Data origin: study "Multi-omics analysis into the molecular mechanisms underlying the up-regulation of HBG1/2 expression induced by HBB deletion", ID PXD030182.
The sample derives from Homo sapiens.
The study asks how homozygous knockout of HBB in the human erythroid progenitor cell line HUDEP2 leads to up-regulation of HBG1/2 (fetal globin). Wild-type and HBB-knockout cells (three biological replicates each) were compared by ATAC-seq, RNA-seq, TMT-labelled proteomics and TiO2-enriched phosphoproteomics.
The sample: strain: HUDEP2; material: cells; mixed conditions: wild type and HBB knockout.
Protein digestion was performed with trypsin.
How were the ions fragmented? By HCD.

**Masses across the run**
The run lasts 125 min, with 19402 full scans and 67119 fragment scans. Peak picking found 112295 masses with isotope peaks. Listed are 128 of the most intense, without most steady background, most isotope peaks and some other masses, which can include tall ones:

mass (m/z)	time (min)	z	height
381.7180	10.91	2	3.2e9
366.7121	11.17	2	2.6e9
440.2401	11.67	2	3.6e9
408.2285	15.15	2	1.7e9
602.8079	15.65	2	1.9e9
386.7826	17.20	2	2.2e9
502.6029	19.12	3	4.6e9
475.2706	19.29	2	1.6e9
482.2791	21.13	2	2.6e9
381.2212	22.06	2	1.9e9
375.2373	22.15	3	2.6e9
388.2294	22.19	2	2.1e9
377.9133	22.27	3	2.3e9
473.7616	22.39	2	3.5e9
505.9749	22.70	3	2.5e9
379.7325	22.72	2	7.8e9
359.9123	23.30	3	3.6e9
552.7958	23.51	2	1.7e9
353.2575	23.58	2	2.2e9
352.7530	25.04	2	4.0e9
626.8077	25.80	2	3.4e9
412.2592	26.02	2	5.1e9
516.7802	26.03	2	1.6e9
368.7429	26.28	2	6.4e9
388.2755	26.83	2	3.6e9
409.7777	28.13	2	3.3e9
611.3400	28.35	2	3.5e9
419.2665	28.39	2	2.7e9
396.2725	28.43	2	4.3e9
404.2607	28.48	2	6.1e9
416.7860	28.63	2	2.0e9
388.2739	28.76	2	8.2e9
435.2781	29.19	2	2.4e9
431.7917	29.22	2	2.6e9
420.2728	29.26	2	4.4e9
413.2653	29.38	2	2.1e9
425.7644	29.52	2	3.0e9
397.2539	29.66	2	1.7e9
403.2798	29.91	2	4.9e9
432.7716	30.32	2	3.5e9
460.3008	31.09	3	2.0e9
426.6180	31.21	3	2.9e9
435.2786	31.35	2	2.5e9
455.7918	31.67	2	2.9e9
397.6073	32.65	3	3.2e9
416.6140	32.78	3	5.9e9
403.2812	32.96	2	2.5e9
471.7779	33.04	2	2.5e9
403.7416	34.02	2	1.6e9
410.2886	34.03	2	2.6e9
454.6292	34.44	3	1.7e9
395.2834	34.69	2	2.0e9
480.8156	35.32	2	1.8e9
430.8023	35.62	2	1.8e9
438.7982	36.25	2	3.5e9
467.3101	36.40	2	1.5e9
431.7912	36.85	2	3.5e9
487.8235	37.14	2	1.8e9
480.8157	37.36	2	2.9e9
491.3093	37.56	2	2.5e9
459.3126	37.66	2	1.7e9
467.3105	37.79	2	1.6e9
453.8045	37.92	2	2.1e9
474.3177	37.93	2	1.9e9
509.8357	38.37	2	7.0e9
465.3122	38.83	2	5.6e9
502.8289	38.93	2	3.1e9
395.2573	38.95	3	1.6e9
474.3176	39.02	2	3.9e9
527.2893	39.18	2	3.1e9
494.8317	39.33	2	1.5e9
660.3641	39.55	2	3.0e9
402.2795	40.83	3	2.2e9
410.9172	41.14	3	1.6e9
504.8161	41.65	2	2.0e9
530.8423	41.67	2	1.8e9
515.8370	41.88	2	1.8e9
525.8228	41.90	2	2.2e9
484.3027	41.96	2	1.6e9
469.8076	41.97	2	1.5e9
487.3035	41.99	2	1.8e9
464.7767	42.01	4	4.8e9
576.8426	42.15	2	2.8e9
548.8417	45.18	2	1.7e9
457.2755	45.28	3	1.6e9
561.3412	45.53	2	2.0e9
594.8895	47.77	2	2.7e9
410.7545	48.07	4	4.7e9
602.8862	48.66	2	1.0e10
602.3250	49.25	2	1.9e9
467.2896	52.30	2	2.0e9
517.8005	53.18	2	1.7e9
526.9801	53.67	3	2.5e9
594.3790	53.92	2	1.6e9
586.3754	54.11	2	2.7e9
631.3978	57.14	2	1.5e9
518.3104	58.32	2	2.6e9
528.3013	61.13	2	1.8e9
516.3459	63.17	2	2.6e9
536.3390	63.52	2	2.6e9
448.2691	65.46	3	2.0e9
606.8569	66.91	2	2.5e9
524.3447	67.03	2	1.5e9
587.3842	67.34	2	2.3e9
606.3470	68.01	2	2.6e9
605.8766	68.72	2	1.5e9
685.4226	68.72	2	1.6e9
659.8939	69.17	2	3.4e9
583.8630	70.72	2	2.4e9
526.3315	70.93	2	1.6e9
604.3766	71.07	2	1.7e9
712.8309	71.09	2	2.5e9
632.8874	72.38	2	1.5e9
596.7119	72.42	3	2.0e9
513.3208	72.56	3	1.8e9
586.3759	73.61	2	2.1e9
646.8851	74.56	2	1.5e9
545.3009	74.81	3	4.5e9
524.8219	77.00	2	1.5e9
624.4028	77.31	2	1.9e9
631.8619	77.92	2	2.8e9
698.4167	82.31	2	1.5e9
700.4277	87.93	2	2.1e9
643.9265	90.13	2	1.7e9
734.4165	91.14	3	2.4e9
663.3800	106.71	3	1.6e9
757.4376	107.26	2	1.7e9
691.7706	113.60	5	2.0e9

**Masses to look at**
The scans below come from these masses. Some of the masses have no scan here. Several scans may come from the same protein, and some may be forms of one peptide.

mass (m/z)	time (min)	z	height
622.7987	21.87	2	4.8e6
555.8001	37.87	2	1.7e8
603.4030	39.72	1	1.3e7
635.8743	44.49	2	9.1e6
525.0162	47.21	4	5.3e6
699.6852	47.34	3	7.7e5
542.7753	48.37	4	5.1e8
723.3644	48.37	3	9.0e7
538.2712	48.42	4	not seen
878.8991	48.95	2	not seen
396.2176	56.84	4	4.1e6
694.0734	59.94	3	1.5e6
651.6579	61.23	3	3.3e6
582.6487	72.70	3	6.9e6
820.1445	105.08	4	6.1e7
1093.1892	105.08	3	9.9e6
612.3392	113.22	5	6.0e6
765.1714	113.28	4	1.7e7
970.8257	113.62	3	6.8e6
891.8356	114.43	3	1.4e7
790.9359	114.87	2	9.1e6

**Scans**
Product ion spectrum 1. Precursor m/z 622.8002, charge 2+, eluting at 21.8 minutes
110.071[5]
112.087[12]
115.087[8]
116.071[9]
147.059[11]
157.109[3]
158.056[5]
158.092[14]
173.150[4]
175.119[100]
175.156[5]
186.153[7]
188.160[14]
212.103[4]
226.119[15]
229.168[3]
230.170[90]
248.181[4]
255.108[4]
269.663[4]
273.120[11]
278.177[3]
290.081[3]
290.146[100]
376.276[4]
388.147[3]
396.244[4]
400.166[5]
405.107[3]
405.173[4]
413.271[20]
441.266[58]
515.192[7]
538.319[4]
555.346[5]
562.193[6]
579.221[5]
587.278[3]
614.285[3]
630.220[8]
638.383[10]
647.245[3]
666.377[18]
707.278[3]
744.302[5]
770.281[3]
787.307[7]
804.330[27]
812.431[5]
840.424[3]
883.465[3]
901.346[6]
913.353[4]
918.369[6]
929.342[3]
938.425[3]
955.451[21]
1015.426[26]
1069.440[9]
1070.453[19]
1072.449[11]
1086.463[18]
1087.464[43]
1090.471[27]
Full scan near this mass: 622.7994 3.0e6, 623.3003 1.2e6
Shortlist:
1) [+229.1629]-PNPQC[+71.0371]DDR, 90%
From: Ubiquitin-like modifier-activating enzyme 5 (UBA5, Q9GZZ9)
Fragment annotation: 175.12 y1, 290.15 y2, 230.17 whole tag, 441.27 b2, 804.33 y6, 955.45 b6, 413.27 a2, 666.38 b4, 226.12 internal PQ, 158.09 y1-NH3, 112.09 imm. R-NH3, 273.12 y2-NH3, 638.38 a4, 630.22 internal PQC[+71.0371]DD, 787.31 y6-NH3, 515.19 internal PQC[+71.0371]D, 901.35 y7-NH3, 562.19 y4-NH3, 918.37 y7, 579.22 y4, 400.17 internal PQC[+71.0371], 812.43 a5, 212.10 internal NP, 405.17 y3, 538.32 b3, 614.29 precursor-NH3(2+), 290.08 internal C[+71.0371]D, 405.11 internal C[+71.0371]DD, 157.11 y1-H2O, 707.28 y5, 840.42 b5, 938.43 b6-NH3, 388.15 y3-NH3

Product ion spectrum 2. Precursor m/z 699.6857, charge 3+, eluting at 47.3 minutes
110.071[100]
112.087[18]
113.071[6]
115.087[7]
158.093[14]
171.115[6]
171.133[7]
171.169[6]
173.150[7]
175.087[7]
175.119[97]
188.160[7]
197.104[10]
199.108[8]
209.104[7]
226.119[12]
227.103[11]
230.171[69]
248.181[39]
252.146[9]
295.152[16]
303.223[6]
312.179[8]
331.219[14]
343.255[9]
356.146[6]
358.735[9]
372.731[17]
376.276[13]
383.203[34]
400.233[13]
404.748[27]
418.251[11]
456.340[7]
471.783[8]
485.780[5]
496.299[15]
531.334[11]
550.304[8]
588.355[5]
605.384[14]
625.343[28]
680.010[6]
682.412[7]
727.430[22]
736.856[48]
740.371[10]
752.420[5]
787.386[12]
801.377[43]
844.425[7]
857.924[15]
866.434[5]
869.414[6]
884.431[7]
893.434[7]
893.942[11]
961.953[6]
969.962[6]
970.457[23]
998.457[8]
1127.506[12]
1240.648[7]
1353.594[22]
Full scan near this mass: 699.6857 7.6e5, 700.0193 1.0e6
Shortlist:
1) [TMT6plex]-TSLGRPEEEEDELAHR, 99%
From: Oxygen-dependent coproporphyrinogen-III oxidase, mitochondrial (CPOX, P36551)
Fragment annotation: 110.07 imm. H, 175.12 y1, 230.17 whole tag, 736.86 b11(2+), 801.38 b12(2+), 383.20 internal RPE, 625.34 y5, 1353.59 y11, 727.43 b5-NH3, 112.09 imm. R-NH3, 372.73 b5(2+), 295.15 y2-NH3, 496.30 y4, 857.92 b13(2+), 331.22 b1, 158.09 y1-NH3, 1127.51 y9, 893.94 b14(2+) iso1, 531.33 b3, 418.25 b2, 227.10 internal PE, 740.37 y6, 998.46 y8, 199.11 internal PE-CO, 312.18 y2, 550.30 b8(2+), 209.10 internal AH, 884.43 b14-H2O(2+), 893.43 b14(2+), 303.22 a1, 356.15 internal PEE, 869.41 y7, 171.12 internal LG, 588.36 b4, 485.78 b7(2+)

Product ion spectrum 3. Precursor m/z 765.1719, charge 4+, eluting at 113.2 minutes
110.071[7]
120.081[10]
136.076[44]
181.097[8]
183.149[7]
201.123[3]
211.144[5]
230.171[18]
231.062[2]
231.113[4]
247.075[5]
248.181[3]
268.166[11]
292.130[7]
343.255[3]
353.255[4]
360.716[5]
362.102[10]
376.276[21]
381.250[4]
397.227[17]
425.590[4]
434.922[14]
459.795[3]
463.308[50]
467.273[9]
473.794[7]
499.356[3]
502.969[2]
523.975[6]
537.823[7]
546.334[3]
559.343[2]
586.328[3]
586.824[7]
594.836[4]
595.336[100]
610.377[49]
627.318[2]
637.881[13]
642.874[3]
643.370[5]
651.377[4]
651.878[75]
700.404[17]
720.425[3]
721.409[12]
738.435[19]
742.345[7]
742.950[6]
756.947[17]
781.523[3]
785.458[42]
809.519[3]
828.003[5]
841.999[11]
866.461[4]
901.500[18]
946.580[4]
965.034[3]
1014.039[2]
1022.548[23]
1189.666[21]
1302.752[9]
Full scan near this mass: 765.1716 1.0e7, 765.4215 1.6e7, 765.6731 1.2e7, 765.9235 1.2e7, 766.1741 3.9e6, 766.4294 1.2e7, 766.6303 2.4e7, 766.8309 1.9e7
Shortlist:
1) [TMT6plex]-IRPGGVHQDLPLGLMDDIYQFSK[TMT6plex], 99%
From: NADH dehydrogenase [ubiquinone] iron-sulfur protein 2, mitochondrial (NDUFS2, O75306)
Fragment annotation: 595.34 b9(2+), 651.88 b10(2+), 463.31 y2, 610.38 y3, 136.08 imm. Y, 785.46 b13(2+), 1022.55 b17(2+), 376.28 y1, 1189.67 b9, 738.44 y4, 901.50 y5, 230.17 whole tag, 700.40 b11(2+), 397.23 b9(3+), 756.95 b12(2+), 434.92 b10(3+), 721.41 y4-NH3, 268.17 internal PLG, 842.00 b14(2+), 362.10 internal MDD, 120.08 imm. F, 467.27 b11(3+), 1302.75 b10, 473.79 b7(2+), 292.13 internal YQ, 183.15 internal LP-CO, 110.07 imm. H, 586.82 b9-NH3(2+), 537.82 b8(2+), 523.98 b13(3+), 211.14 internal LP, 643.37 b10-NH3(2+), 360.72 y4-H2O(2+), 247.08 internal MD, 381.25 internal LPLG, 946.58 b7, 720.43 y4-H2O, 781.52 a6, 642.87 b10-H2O(2+), 586.33 b9-H2O(2+), 965.03 b16(2+), 499.36 b2, 809.52 b6, 343.26 b1, 627.32 internal PLGLMD, 231.06 internal DD, 1014.04 b17-NH3(2+)

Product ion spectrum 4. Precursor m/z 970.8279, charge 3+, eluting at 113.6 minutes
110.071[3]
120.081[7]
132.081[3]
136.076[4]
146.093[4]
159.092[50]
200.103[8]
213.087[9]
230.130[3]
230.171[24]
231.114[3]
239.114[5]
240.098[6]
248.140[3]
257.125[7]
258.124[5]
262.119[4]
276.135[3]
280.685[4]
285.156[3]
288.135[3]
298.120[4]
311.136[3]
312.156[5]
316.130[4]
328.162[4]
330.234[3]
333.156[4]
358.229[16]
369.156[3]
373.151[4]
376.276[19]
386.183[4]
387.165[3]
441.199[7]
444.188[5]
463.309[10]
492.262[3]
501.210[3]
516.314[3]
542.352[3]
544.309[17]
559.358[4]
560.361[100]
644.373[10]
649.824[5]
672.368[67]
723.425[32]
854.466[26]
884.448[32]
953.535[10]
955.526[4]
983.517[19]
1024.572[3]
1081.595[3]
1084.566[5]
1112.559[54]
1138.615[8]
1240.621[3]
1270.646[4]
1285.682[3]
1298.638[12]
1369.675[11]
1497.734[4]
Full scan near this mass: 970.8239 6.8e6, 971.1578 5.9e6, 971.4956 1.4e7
Shortlist:
1) [TMT6plex]-QWQPDVEWAQQFGGAVMYPSK[TMT6plex], 99%
From: NADH dehydrogenase [ubiquinone] iron-sulfur protein 2, mitochondrial (NDUFS2, O75306)
Fragment annotation: 560.36 y3, 672.37 b3, 1112.56 b7, 159.09 imm. W, 723.43 y4, 884.45 b5, 854.47 y5, 230.17 whole tag, 983.52 b6, 376.28 y1, 544.31 b2, 358.23 b1, 1298.64 b8, 1369.68 b9, 953.54 y6, 463.31 y2, 644.37 a3, 213.09 internal PD, 1138.62 y9, 200.10 internal AQ, 441.20 internal PDVE, 120.08 imm. F, 257.13 internal QQ, 1084.57 a7, 258.12 internal WA, 312.16 internal PDV, 1497.73 b10, 262.12 internal FGG, 316.13 internal EW, 333.16 internal QFG, 1270.65 a8, 955.53 a6, 136.08 imm. Y, 386.18 internal WAQ, 328.16 internal AQQ, 280.69 y3(2+), 298.12 internal EW-H2O, 369.16 internal EWA-H2O, 288.14 internal EW-CO, 1081.60 y8, 1285.68 y10, 231.11 internal VM, 248.14 internal QF-CO, 330.23 a1, 387.17 internal EWA, 516.31 a2, 230.13 internal WA-CO, 285.16 internal GGAV, 276.14 internal QF, 542.35 y3-H2O, 1024.57 y7

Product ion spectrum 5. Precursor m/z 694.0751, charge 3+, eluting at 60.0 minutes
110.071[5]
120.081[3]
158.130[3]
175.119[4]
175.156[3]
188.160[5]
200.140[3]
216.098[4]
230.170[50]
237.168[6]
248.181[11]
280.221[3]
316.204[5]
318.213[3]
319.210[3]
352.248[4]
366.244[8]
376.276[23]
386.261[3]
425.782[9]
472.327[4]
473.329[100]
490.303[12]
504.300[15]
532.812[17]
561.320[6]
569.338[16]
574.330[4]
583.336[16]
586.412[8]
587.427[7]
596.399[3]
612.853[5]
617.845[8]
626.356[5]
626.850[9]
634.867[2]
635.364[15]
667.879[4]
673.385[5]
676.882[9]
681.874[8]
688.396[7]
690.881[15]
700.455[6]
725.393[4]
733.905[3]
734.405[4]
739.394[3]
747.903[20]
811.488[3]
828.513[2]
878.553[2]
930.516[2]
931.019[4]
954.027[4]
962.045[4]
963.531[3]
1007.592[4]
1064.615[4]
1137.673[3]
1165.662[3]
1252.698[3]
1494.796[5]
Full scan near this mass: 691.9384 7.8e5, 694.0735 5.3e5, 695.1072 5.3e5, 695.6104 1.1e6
Shortlist:
1) [TMT6plex]-K[TMT6plex]GSFEGTSQNLPK[TMT6plex], 99%
From: Zinc finger CCHC domain-containing protein 9 (ZCCHC9, Q8N567)
Fragment annotation: 473.33 y2, 230.17 whole tag, 376.28 y1, 747.90 b10(2+), 532.81 b6(2+), 583.34 b7(2+), 690.88 b9(2+), 504.30 b5(2+), 626.85 b8(2+), 617.85 b8-H2O(2+), 681.87 b9-H2O(2+), 586.41 y3, 366.24 b3(2+), 587.43 b1, 688.40 precursor-NH3(3+), 237.17 y2(2+), 700.46 y4, 1494.80 b10, 1064.62 b6, 574.33 b7-H2O(2+), 216.10 internal SQ, 1007.59 b5, 1165.66 b7, 1252.70 b8, 120.08 imm. F, 811.49 y5-NH3, 739.39 b10-NH3(2+), 1137.67 a7, 828.51 y5, 878.55 b4

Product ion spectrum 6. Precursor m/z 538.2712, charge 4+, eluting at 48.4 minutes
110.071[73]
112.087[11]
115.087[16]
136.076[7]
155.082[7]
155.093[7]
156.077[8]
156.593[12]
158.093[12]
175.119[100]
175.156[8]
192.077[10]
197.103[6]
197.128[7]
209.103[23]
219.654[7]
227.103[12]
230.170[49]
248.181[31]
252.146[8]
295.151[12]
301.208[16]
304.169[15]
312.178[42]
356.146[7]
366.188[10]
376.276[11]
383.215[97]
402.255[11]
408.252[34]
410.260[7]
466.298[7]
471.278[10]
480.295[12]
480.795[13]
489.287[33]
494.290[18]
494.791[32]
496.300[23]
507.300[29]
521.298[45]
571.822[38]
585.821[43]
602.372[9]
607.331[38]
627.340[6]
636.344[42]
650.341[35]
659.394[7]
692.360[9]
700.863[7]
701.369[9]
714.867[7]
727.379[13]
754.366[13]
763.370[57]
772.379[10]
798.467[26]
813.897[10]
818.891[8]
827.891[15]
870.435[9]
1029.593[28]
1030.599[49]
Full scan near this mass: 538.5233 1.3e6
Relative to scan 2, this peptide measures about 53.02 Da heavier. The peaks in common include that scan's y1, y2 and y4. Shifted by that mass, divided by the ion's charge: that scan's b12(2+) to 827.89 (b13(2+) here).
Shortlist:
1) [TMT6plex]-ATSLGRPEEEEDE[Dehydrated]LAHR, 85%
From: Oxygen-dependent coproporphyrinogen-III oxidase, mitochondrial (CPOX, P36551)
Fragment annotation: 175.12 y1, 383.22 y3, 110.07 imm. H, 763.37 b12-H2O(2+), 230.17 whole tag, 521.30 b8(2+), 585.82 b9(2+), 312.18 y2, 607.33 y5, 650.34 b10(2+), 408.25 b6(2+), 489.29 b3, 798.47 b6-NH3, 209.10 internal AH, 496.30 y4, 301.21 b1, 827.89 b13(2+), 304.17 y5(2+), 158.09 y1-NH3, 295.15 y2-NH3, 227.10 internal PE, 156.59 y2(2+), 112.09 imm. R-NH3, 402.26 b2, 366.19 y3-NH3, 471.28 b3-H2O, 772.38 b12(2+), 602.37 b4, 818.89 b13-H2O(2+), 714.87 b11(2+), 659.39 b5, 356.15 internal PEE

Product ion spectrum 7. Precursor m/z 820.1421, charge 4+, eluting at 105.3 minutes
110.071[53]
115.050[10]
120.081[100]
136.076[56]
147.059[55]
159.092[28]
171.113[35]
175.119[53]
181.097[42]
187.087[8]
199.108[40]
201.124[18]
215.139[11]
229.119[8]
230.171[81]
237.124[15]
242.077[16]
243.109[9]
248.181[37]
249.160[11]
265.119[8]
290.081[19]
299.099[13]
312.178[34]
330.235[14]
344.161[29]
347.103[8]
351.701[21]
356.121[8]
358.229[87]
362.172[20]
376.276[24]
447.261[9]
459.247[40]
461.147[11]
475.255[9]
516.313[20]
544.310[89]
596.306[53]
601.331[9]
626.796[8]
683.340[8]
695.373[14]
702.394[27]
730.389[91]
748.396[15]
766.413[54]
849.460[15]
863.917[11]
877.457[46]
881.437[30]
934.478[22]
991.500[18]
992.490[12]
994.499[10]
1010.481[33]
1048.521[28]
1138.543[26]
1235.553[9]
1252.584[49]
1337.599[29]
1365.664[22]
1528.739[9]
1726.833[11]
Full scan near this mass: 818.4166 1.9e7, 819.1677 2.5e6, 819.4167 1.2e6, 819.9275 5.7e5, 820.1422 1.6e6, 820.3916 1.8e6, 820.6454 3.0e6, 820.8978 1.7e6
Shortlist:
1) [+229.1629]-QWWFGGGC[+71.0371]DLTPTYLNQEDAVHFHR, 90%
From: Oxygen-dependent coproporphyrinogen-III oxidase, mitochondrial (CPOX, P36551)
Fragment annotation: 120.08 imm. F, 730.39 b3, 544.31 b2, 358.23 b1, 230.17 whole tag, 136.08 imm. Y, 766.41 y6, 175.12 y1, 110.07 imm. H, 596.31 y4, 1252.58 y10, 877.46 b4, 181.10 internal TP-H2O, 199.11 internal TP, 459.25 y3, 171.11 internal AV, 312.18 y2, 1010.48 y8, 881.44 y7, 1337.60 b9, 344.16 internal PTY-H2O, 159.09 imm. W, 1048.52 b7, 702.39 a3, 1138.54 y9, 934.48 b5, 1365.66 y11, 362.17 internal PTY, 516.31 a2, 290.08 internal C[+71.0371]D, 991.50 b6, 201.12 internal DL-CO, 849.46 a4, 237.12 internal TY-CO, 695.37 y5, 330.24 a1, 863.92 y14(2+), 1726.83 y14, 215.14 internal LT, 115.05 internal GG, 475.26 internal PTYL, 1235.55 y10-NH3, 1528.74 y12, 243.11 internal NQ, 626.80 y10(2+), 683.34 y11(2+), 229.12 internal DL, 347.10 internal GC[+71.0371]D, 265.12 internal TY

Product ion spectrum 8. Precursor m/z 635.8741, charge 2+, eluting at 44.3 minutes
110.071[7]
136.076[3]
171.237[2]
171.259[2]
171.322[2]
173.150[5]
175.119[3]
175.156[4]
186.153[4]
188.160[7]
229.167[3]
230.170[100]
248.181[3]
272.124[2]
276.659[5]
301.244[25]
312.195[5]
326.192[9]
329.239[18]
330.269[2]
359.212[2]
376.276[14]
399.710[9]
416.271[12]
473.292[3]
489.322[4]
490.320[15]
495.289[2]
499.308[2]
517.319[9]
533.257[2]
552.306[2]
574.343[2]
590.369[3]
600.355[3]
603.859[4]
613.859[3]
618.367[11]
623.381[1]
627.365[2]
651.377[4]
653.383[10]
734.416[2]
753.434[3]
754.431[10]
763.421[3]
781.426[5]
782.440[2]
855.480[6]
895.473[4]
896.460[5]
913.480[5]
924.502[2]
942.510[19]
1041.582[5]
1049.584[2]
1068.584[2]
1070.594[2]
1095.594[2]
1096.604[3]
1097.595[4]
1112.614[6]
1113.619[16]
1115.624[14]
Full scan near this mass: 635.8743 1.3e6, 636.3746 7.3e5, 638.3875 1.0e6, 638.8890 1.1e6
Shortlist:
1) [TMT6plex]-VSTTYNK[TMT6plex], 99%
From: Zinc finger CCHC domain-containing protein 9 (ZCCHC9, Q8N567)
Fragment annotation: 230.17 whole tag, 301.24 a1, 942.51 y6, 329.24 b1, 490.32 y2, 376.28 y1, 416.27 b2, 618.37 b4, 653.38 y3, 754.43 y4, 517.32 b3, 855.48 y5, 781.43 b5, 895.47 b6, 489.32 a3, 600.36 b4-H2O, 136.08 imm. Y, 590.37 a4, 473.29 y2-NH3, 763.42 b5-H2O, 753.43 a5, 627.37 precursor-NH3(2+), 499.31 b3-H2O, 924.50 y6-H2O

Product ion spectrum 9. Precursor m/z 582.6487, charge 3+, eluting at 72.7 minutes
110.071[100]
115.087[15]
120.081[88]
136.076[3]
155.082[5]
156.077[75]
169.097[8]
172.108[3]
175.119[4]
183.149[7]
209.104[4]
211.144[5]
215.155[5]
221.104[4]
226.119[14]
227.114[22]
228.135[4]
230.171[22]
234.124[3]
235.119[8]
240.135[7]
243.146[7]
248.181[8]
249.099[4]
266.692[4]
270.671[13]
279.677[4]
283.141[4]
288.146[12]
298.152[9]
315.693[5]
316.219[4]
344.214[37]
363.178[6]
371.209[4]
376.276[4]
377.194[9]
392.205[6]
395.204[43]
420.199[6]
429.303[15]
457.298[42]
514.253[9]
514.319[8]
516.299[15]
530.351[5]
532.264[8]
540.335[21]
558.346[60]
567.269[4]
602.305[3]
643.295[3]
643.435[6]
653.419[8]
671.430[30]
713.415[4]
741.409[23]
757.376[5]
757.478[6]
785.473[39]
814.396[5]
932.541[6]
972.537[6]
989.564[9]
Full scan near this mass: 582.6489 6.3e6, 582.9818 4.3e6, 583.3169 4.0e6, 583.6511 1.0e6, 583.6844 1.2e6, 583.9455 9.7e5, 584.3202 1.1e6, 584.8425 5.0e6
Shortlist:
1) [TMT6plex]-NITLNFGPQHPAAH, 99%
From: NADH dehydrogenase [ubiquinone] iron-sulfur protein 2, mitochondrial (NDUFS2, O75306)
Fragment annotation: 110.07 imm. H, 120.08 imm. F, 156.08 y1, 558.35 b3, 395.20 y4, 457.30 b2, 785.47 b5, 344.21 b1, 671.43 b4, 227.11 y2, 230.17 whole tag, 540.34 b3-H2O, 429.30 a2, 226.12 internal PQ, 377.19 y4-H2O, 298.15 y3, 989.56 b7, 532.26 y5, 169.10 internal PA, 235.12 internal HP, 653.42 b4-H2O, 240.14 internal PAA, 757.48 a5, 420.20 internal GPQH, 363.18 internal PQH, 643.44 a4, 932.54 b6, 972.54 b7-NH3, 530.35 a3, 814.40 y8, 757.38 y7, 155.08 internal GP, 209.10 y2-H2O, 316.22 a1, 228.14 internal LN, 283.14 internal GPQ, 602.31 internal PQHPAA, 643.30 y6-NH3

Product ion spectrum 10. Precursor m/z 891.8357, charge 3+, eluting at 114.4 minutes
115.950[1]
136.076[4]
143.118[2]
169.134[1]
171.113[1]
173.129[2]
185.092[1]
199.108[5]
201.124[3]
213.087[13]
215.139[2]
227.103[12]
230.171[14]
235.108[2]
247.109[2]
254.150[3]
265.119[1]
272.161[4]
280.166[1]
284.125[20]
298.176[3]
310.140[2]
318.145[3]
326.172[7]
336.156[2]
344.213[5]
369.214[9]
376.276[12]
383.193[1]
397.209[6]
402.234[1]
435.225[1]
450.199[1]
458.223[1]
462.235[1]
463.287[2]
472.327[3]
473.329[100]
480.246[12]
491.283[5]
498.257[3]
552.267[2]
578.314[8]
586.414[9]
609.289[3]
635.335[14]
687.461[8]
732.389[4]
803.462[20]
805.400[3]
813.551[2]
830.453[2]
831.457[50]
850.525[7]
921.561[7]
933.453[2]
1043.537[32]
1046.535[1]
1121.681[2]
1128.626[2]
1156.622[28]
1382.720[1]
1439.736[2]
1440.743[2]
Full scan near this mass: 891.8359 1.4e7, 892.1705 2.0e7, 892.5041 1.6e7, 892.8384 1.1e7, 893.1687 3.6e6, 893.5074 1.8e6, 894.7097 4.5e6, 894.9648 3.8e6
Shortlist:
1) [TMT6plex]-NFSGPVPDLPEGITVAYTIPK[TMT6plex], 99%
From: Ubiquitin-like modifier-activating enzyme 5 (UBA5, Q9GZZ9)
Fragment annotation: 473.33 y2, 831.46 b6, 1043.54 b8, 1156.62 b9, 284.13 internal PEG, 803.46 a6, 635.34 b4, 230.17 whole tag, 213.09 internal PD, 227.10 internal PE, 376.28 y1, 586.41 y3, 687.46 y4, 578.31 b3, 850.53 y5, 921.56 y6, 326.17 internal PDL, 397.21 internal LPEG, 491.28 b2, 199.11 internal PE-CO, 344.21 b1, 732.39 b5, 136.08 imm. Y, 272.16 internal GIT, 318.15 internal AYT-H2O, 254.15 internal GPV, 498.26 internal PEGIT, 201.12 internal TV, 609.29 internal PDLPEG, 1128.63 a9, 173.13 internal TV-CO, 552.27 internal PDLPE, 336.16 internal AYT, 1440.74 b12 iso1, 1439.74 b12, 1121.68 y8, 247.11 internal YT-H2O, 143.12 internal GI-CO, 215.14 internal IT, 235.11 internal FS, 463.29 a2, 1382.72 b11, 435.23 internal TVAY, 185.09 internal PD-CO, 171.11 internal GI, 265.12 internal YT

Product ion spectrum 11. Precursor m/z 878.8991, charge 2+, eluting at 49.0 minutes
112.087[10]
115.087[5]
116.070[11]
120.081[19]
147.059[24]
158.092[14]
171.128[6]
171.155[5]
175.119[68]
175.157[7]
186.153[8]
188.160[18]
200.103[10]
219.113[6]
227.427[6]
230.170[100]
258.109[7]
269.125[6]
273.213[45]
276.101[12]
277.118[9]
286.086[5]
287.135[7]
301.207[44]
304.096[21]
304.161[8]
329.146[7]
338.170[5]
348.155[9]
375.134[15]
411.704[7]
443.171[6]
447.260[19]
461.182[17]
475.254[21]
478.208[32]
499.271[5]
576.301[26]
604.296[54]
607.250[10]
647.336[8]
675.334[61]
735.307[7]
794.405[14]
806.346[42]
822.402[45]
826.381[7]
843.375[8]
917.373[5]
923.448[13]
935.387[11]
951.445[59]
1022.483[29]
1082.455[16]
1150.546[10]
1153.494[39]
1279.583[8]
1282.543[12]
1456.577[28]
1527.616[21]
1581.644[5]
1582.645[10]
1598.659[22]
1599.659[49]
Shortlist:
1) [+229.1629]-AC[+71.0371]EAFEAQEC[+71.0371]ER, 90%
From: Proline-serine-threonine phosphatase-interacting protein 2 (PSTPIP2, Q9H939)
Fragment annotation: 230.17 whole tag, 175.12 y1, 675.33 b4, 951.45 b6, 604.30 b3, 273.21 a1, 822.40 b5, 301.21 b1, 806.35 y6, 1153.49 y9, 478.21 y3, 1022.48 b7, 1456.58 y11, 576.30 a3, 304.10 internal C[+71.0371]E, 475.25 b2, 120.08 imm. F, 447.26 a2, 461.18 y3-NH3, 1082.46 y8, 375.13 internal C[+71.0371]EA, 158.09 y1-NH3, 794.41 a5, 923.45 a6, 276.10 internal C[+71.0371]E-CO, 1282.54 y10, 935.39 y7, 1150.55 b8, 200.10 internal AQ, 112.09 imm. R-NH3, 607.25 y4, 277.12 internal FE, 348.16 internal EAF, 304.16 y2, 647.34 a4, 1279.58 b9, 329.15 internal EAQ, 287.14 y2-NH3, 258.11 internal QE, 735.31 y5, 219.11 internal AF, 917.37 y7-H2O, 286.09 internal C[+71.0371]E-H2O

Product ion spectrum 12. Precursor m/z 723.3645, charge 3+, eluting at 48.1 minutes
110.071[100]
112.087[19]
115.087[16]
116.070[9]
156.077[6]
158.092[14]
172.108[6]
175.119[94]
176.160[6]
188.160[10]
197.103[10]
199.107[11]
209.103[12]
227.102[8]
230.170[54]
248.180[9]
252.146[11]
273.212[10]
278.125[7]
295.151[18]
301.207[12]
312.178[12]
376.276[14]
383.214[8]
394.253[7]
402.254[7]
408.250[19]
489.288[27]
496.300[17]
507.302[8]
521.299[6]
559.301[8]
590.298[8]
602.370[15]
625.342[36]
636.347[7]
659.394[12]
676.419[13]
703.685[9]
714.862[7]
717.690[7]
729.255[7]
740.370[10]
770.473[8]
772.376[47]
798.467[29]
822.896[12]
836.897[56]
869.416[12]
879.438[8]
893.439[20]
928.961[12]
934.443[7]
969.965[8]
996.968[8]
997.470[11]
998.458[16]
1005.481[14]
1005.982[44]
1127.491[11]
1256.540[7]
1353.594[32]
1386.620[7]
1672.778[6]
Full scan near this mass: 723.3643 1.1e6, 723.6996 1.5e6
Against scan 6, the neutral mass is about 18.02 Da heavier. Recurring here: scan 6's b6(2+), b8(2+), b11(2+), b12(2+), y1, y2, y3 and y4. Shifted by that mass, divided by the ion's charge: scan 6's b13(2+) to 836.90, y5 to 625.34.
Shortlist:
1) [TMT6plex]-ATSLGRPEEEEDELAHR, 99%
From: Oxygen-dependent coproporphyrinogen-III oxidase, mitochondrial (CPOX, P36551)
Fragment annotation: 110.07 imm. H, 175.12 y1, 836.90 b13(2+), 230.17 whole tag, 772.38 b12(2+), 625.34 y5, 1353.59 y11, 798.47 b6-NH3, 489.29 b3, 893.44 b14(2+), 112.09 imm. R-NH3, 408.25 b6(2+), 295.15 y2-NH3, 496.30 y4, 998.46 y8, 602.37 b4, 158.09 y1-NH3, 301.21 b1, 209.10 internal AH, 869.42 y7, 928.96 b15(2+), 659.39 b5, 312.18 y2, 1127.49 y9, 199.11 internal PE-CO, 740.37 y6, 273.21 a1, 383.21 y3, 227.10 internal PE, 402.25 b2, 1256.54 y10, 934.44 y16(2+), 714.86 b11(2+), 717.69 precursor-NH3(3+), 729.26 internal PEEEED, 521.30 b8(2+), 1672.78 b13

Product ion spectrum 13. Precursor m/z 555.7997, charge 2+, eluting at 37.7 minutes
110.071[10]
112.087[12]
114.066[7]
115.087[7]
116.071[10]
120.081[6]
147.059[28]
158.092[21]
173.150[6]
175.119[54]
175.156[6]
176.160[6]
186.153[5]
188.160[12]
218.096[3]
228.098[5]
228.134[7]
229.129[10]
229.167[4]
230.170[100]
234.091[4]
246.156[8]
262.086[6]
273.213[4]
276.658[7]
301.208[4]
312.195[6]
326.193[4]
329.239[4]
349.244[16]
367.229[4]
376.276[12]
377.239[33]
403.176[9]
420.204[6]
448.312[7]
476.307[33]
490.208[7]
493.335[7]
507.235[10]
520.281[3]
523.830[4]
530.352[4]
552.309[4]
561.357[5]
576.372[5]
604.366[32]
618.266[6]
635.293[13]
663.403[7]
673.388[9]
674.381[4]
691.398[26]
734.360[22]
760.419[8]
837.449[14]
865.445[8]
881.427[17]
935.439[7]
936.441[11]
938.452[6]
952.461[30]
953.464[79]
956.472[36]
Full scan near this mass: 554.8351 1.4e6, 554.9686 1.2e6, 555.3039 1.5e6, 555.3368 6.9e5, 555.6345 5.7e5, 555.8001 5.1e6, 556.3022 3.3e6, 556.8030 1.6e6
Shortlist:
1) [+229.1629]-FVQSC[+71.0371]AR, 90%
From: Oxygen-dependent coproporphyrinogen-III oxidase, mitochondrial (CPOX, P36551)
Fragment annotation: 230.17 whole tag, 175.12 y1, 476.31 b2, 377.24 b1, 604.37 b3, 691.40 b4, 734.36 y6, 158.09 y1-NH3, 349.24 a1, 837.45 a5, 635.29 y5, 112.09 imm. R-NH3, 507.24 y4, 229.13 y2-NH3, 673.39 b4-H2O, 403.18 y3-NH3, 865.45 b5, 246.16 y2, 663.40 a4, 448.31 a2, 490.21 y4-NH3, 618.27 y5-NH3, 420.20 y3, 120.08 imm. F, 576.37 a3

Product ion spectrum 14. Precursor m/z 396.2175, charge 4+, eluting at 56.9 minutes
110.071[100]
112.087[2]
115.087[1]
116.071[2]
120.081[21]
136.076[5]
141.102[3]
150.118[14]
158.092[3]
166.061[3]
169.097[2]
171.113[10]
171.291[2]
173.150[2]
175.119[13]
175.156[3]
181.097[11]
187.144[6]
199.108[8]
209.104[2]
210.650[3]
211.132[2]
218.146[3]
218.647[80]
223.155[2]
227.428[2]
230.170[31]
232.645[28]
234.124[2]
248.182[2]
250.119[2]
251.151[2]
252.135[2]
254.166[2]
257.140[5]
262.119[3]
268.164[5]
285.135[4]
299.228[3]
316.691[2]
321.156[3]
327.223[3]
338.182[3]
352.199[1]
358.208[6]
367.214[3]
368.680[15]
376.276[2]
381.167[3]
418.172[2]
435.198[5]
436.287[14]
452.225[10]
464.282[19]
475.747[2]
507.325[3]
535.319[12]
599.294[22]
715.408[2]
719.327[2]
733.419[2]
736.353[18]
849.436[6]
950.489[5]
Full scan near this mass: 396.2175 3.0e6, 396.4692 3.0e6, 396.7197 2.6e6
Shortlist:
1) [TMT6plex]-PHAPTIHFNYR, 99%
From: Oxygen-dependent coproporphyrinogen-III oxidase, mitochondrial (CPOX, P36551)
Fragment annotation: 110.07 imm. H, 230.17 whole tag, 232.65 b2(2+), 599.29 y4, 120.08 imm. F, 464.28 b2, 736.35 y5, 368.68 y5(2+), 436.29 a2, 175.12 y1, 535.32 b3, 181.10 internal PT-H2O, 452.23 y3, 171.11 internal PT-CO, 199.11 internal PT, 849.44 y6, 358.21 b5-H2O(2+), 136.08 imm. Y, 257.14 internal HF-CO, 950.49 y7, 268.16 b3(2+), 435.20 y3-NH3, 285.14 internal HF, 367.21 b5(2+), 158.09 y1-NH3, 338.18 y2, 321.16 y2-NH3, 507.33 a3, 141.10 internal AP-CO, 262.12 internal FN, 327.22 b1, 299.23 a1, 719.33 y5-NH3, 251.15 internal IH, 316.69 b4(2+), 733.42 b5, 169.10 internal AP, 112.09 imm. R-NH3, 223.16 internal IH-CO, 715.41 b5-H2O, 209.10 internal HA, 234.12 internal FN-CO, 475.75 y7(2+), 352.20 internal TIH

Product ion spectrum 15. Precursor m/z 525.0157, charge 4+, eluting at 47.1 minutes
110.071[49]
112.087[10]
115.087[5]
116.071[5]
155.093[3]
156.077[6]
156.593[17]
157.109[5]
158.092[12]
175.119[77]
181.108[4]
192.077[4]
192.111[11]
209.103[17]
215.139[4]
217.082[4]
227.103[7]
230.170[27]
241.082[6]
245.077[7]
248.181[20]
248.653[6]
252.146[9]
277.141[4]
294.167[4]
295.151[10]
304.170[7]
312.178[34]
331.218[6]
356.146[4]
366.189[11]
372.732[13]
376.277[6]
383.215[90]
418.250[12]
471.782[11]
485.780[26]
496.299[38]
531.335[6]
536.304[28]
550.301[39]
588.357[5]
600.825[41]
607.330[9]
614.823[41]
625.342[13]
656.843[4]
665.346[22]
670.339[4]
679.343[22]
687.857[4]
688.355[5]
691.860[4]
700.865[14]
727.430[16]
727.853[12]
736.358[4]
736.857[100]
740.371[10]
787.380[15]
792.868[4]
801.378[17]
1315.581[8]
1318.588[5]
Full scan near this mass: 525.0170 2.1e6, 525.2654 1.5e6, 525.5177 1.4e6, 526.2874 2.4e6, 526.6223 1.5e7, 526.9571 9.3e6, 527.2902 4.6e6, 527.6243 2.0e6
The same neutral mass as scan 2, at another charge and at about the same time. Shared peaks include that scan's b8(2+), b11(2+), b12(2+), y1, y2, y4, y5 and y6.
Shortlist:
1) [TMT6plex]-TSLGRPEEEEDELAHR, 99%
From: Oxygen-dependent coproporphyrinogen-III oxidase, mitochondrial (CPOX, P36551)
Fragment annotation: 736.86 b11(2+), 383.22 y3, 175.12 y1, 110.07 imm. H, 614.82 b9(2+), 550.30 b8(2+), 496.30 y4, 312.18 y2, 230.17 whole tag, 485.78 b7(2+), 679.34 b10(2+), 156.59 y2(2+), 801.38 b12(2+), 209.10 internal AH, 727.43 b5-NH3, 372.73 b5(2+), 625.34 y5, 418.25 b2, 727.85 b11-H2O(2+), 158.09 y1-NH3, 192.11 y3(2+), 366.19 y3-NH3, 295.15 y2-NH3, 112.09 imm. R-NH3, 740.37 y6, 607.33 y5-H2O, 304.17 y5-H2O(2+), 227.10 internal PE, 245.08 internal ED, 331.22 b1, 248.65 y4(2+), 531.34 b3, 588.36 b4, 157.11 y1-H2O, 670.34 b10-H2O(2+), 294.17 y2-H2O, 181.11 internal AH-CO, 792.87 b12-NH3(2+), 356.15 internal PEE, 217.08 internal ED-CO

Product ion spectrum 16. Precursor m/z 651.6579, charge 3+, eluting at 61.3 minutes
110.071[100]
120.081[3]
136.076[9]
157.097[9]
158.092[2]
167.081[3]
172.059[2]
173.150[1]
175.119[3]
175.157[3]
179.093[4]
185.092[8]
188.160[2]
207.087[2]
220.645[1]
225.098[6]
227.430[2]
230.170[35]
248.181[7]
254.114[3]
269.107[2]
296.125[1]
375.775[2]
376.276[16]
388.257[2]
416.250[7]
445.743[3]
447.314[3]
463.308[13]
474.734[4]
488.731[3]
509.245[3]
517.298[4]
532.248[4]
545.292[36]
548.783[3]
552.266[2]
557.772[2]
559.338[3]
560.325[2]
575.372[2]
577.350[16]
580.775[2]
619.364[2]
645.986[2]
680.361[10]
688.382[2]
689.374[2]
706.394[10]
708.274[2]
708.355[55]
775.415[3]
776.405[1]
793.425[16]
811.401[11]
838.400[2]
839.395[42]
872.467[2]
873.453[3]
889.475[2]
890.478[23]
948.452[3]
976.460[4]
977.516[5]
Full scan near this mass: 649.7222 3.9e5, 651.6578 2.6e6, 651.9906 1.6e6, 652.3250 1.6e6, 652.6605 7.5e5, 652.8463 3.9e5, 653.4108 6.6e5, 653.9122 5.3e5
Shortlist:
1) [TMT6plex]-WEYMHSPSENSK[TMT6plex], 99%
From: Oxygen-dependent coproporphyrinogen-III oxidase, mitochondrial (CPOX, P36551)
Fragment annotation: 110.07 imm. H, 708.36 b3, 839.40 b4, 545.29 b2, 230.17 whole tag, 890.48 y6, 793.43 y5, 376.28 y1, 577.35 y3, 463.31 y2, 811.40 a4, 680.36 a3, 706.39 y4, 136.08 imm. Y, 157.10 internal SP-CO, 185.09 internal SP, 416.25 b1, 225.10 internal HS, 977.52 y7, 532.25 b6(2+), 976.46 b5, 517.30 a2, 445.74 y6(2+), 548.78 y8-H2O(2+), 775.42 y5-H2O, 167.08 internal SP-H2O, 873.45 y6-NH3, 488.73 b5(2+), 559.34 y3-H2O, 688.38 y4-H2O, 689.37 y4-NH3, 560.33 y3-NH3, 580.78 b7(2+), 269.11 internal MH, 872.47 y6-H2O, 388.26 a1, 645.99 precursor-NH3(3+), 207.09 internal HS-H2O, 776.41 y5-NH3

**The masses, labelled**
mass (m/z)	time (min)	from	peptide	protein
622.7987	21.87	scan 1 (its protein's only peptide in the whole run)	[+229.1629]-PNPQC[+71.0371]DDR	UBA5 (rests on one peptide)
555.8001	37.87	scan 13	[+229.1629]-FVQSC[+71.0371]AR	CPOX
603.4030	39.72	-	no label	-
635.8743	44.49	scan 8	[TMT6plex]-VSTTYNK[TMT6plex]	ZCCHC9
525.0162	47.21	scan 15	[TMT6plex]-TSLGRPEEEEDELAHR	CPOX
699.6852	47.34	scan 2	[TMT6plex]-TSLGRPEEEEDELAHR	CPOX
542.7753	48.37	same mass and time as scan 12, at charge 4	[TMT6plex]-ATSLGRPEEEEDELAHR	CPOX
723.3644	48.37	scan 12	[TMT6plex]-ATSLGRPEEEEDELAHR	CPOX
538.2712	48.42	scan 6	[TMT6plex]-ATSLGRPEEEEDE[Dehydrated]LAHR	CPOX
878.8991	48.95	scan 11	[+229.1629]-AC[+71.0371]EAFEAQEC[+71.0371]ER	PSTPIP2
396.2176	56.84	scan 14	[TMT6plex]-PHAPTIHFNYR	CPOX
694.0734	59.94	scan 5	[TMT6plex]-K[TMT6plex]GSFEGTSQNLPK[TMT6plex]	ZCCHC9
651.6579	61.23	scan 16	[TMT6plex]-WEYMHSPSENSK[TMT6plex]	CPOX
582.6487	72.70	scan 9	[TMT6plex]-NITLNFGPQHPAAH	NDUFS2
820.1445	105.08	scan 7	[+229.1629]-QWWFGGGC[+71.0371]DLTPTYLNQEDAVHFHR	CPOX
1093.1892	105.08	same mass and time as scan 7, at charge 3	[+229.1629]-QWWFGGGC[+71.0371]DLTPTYLNQEDAVHFHR	CPOX
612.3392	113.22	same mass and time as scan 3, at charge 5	[TMT6plex]-IRPGGVHQDLPLGLMDDIYQFSK[TMT6plex]	NDUFS2
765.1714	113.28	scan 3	[TMT6plex]-IRPGGVHQDLPLGLMDDIYQFSK[TMT6plex]	NDUFS2
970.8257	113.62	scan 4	[TMT6plex]-QWQPDVEWAQQFGGAVMYPSK[TMT6plex]	NDUFS2
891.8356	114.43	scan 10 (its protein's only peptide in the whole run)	[TMT6plex]-NFSGPVPDLPEGITVAYTIPK[TMT6plex]	UBA5 (rests on one peptide)
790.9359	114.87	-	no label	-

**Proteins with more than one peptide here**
- Scans 1 and 10: 2 peptides of Ubiquitin-like modifier-activating enzyme 5 (UBA5, Q9GZZ9). These scans cover residues 299-306 and 356-376 of its 404 residues.
- Scans 2, 6, 7, 12, 13, 14, 15 and 16: 6 peptides of Oxygen-dependent coproporphyrinogen-III oxidase, mitochondrial (CPOX, P36551). These scans cover residues 110-126, 252-262, 274-298, 353-359 and 427-438 of its 454 residues.
- Scans 3, 4 and 9: 3 peptides of NADH dehydrogenase [ubiquinone] iron-sulfur protein 2, mitochondrial (NDUFS2, O75306). These scans cover residues 36-56, 79-92 and 227-249 of its 463 residues.
- Scans 5 and 8: 2 peptides of Zinc finger CCHC domain-containing protein 9 (ZCCHC9, Q8N567). These scans cover residues 7-13 and 26-38 of its 271 residues.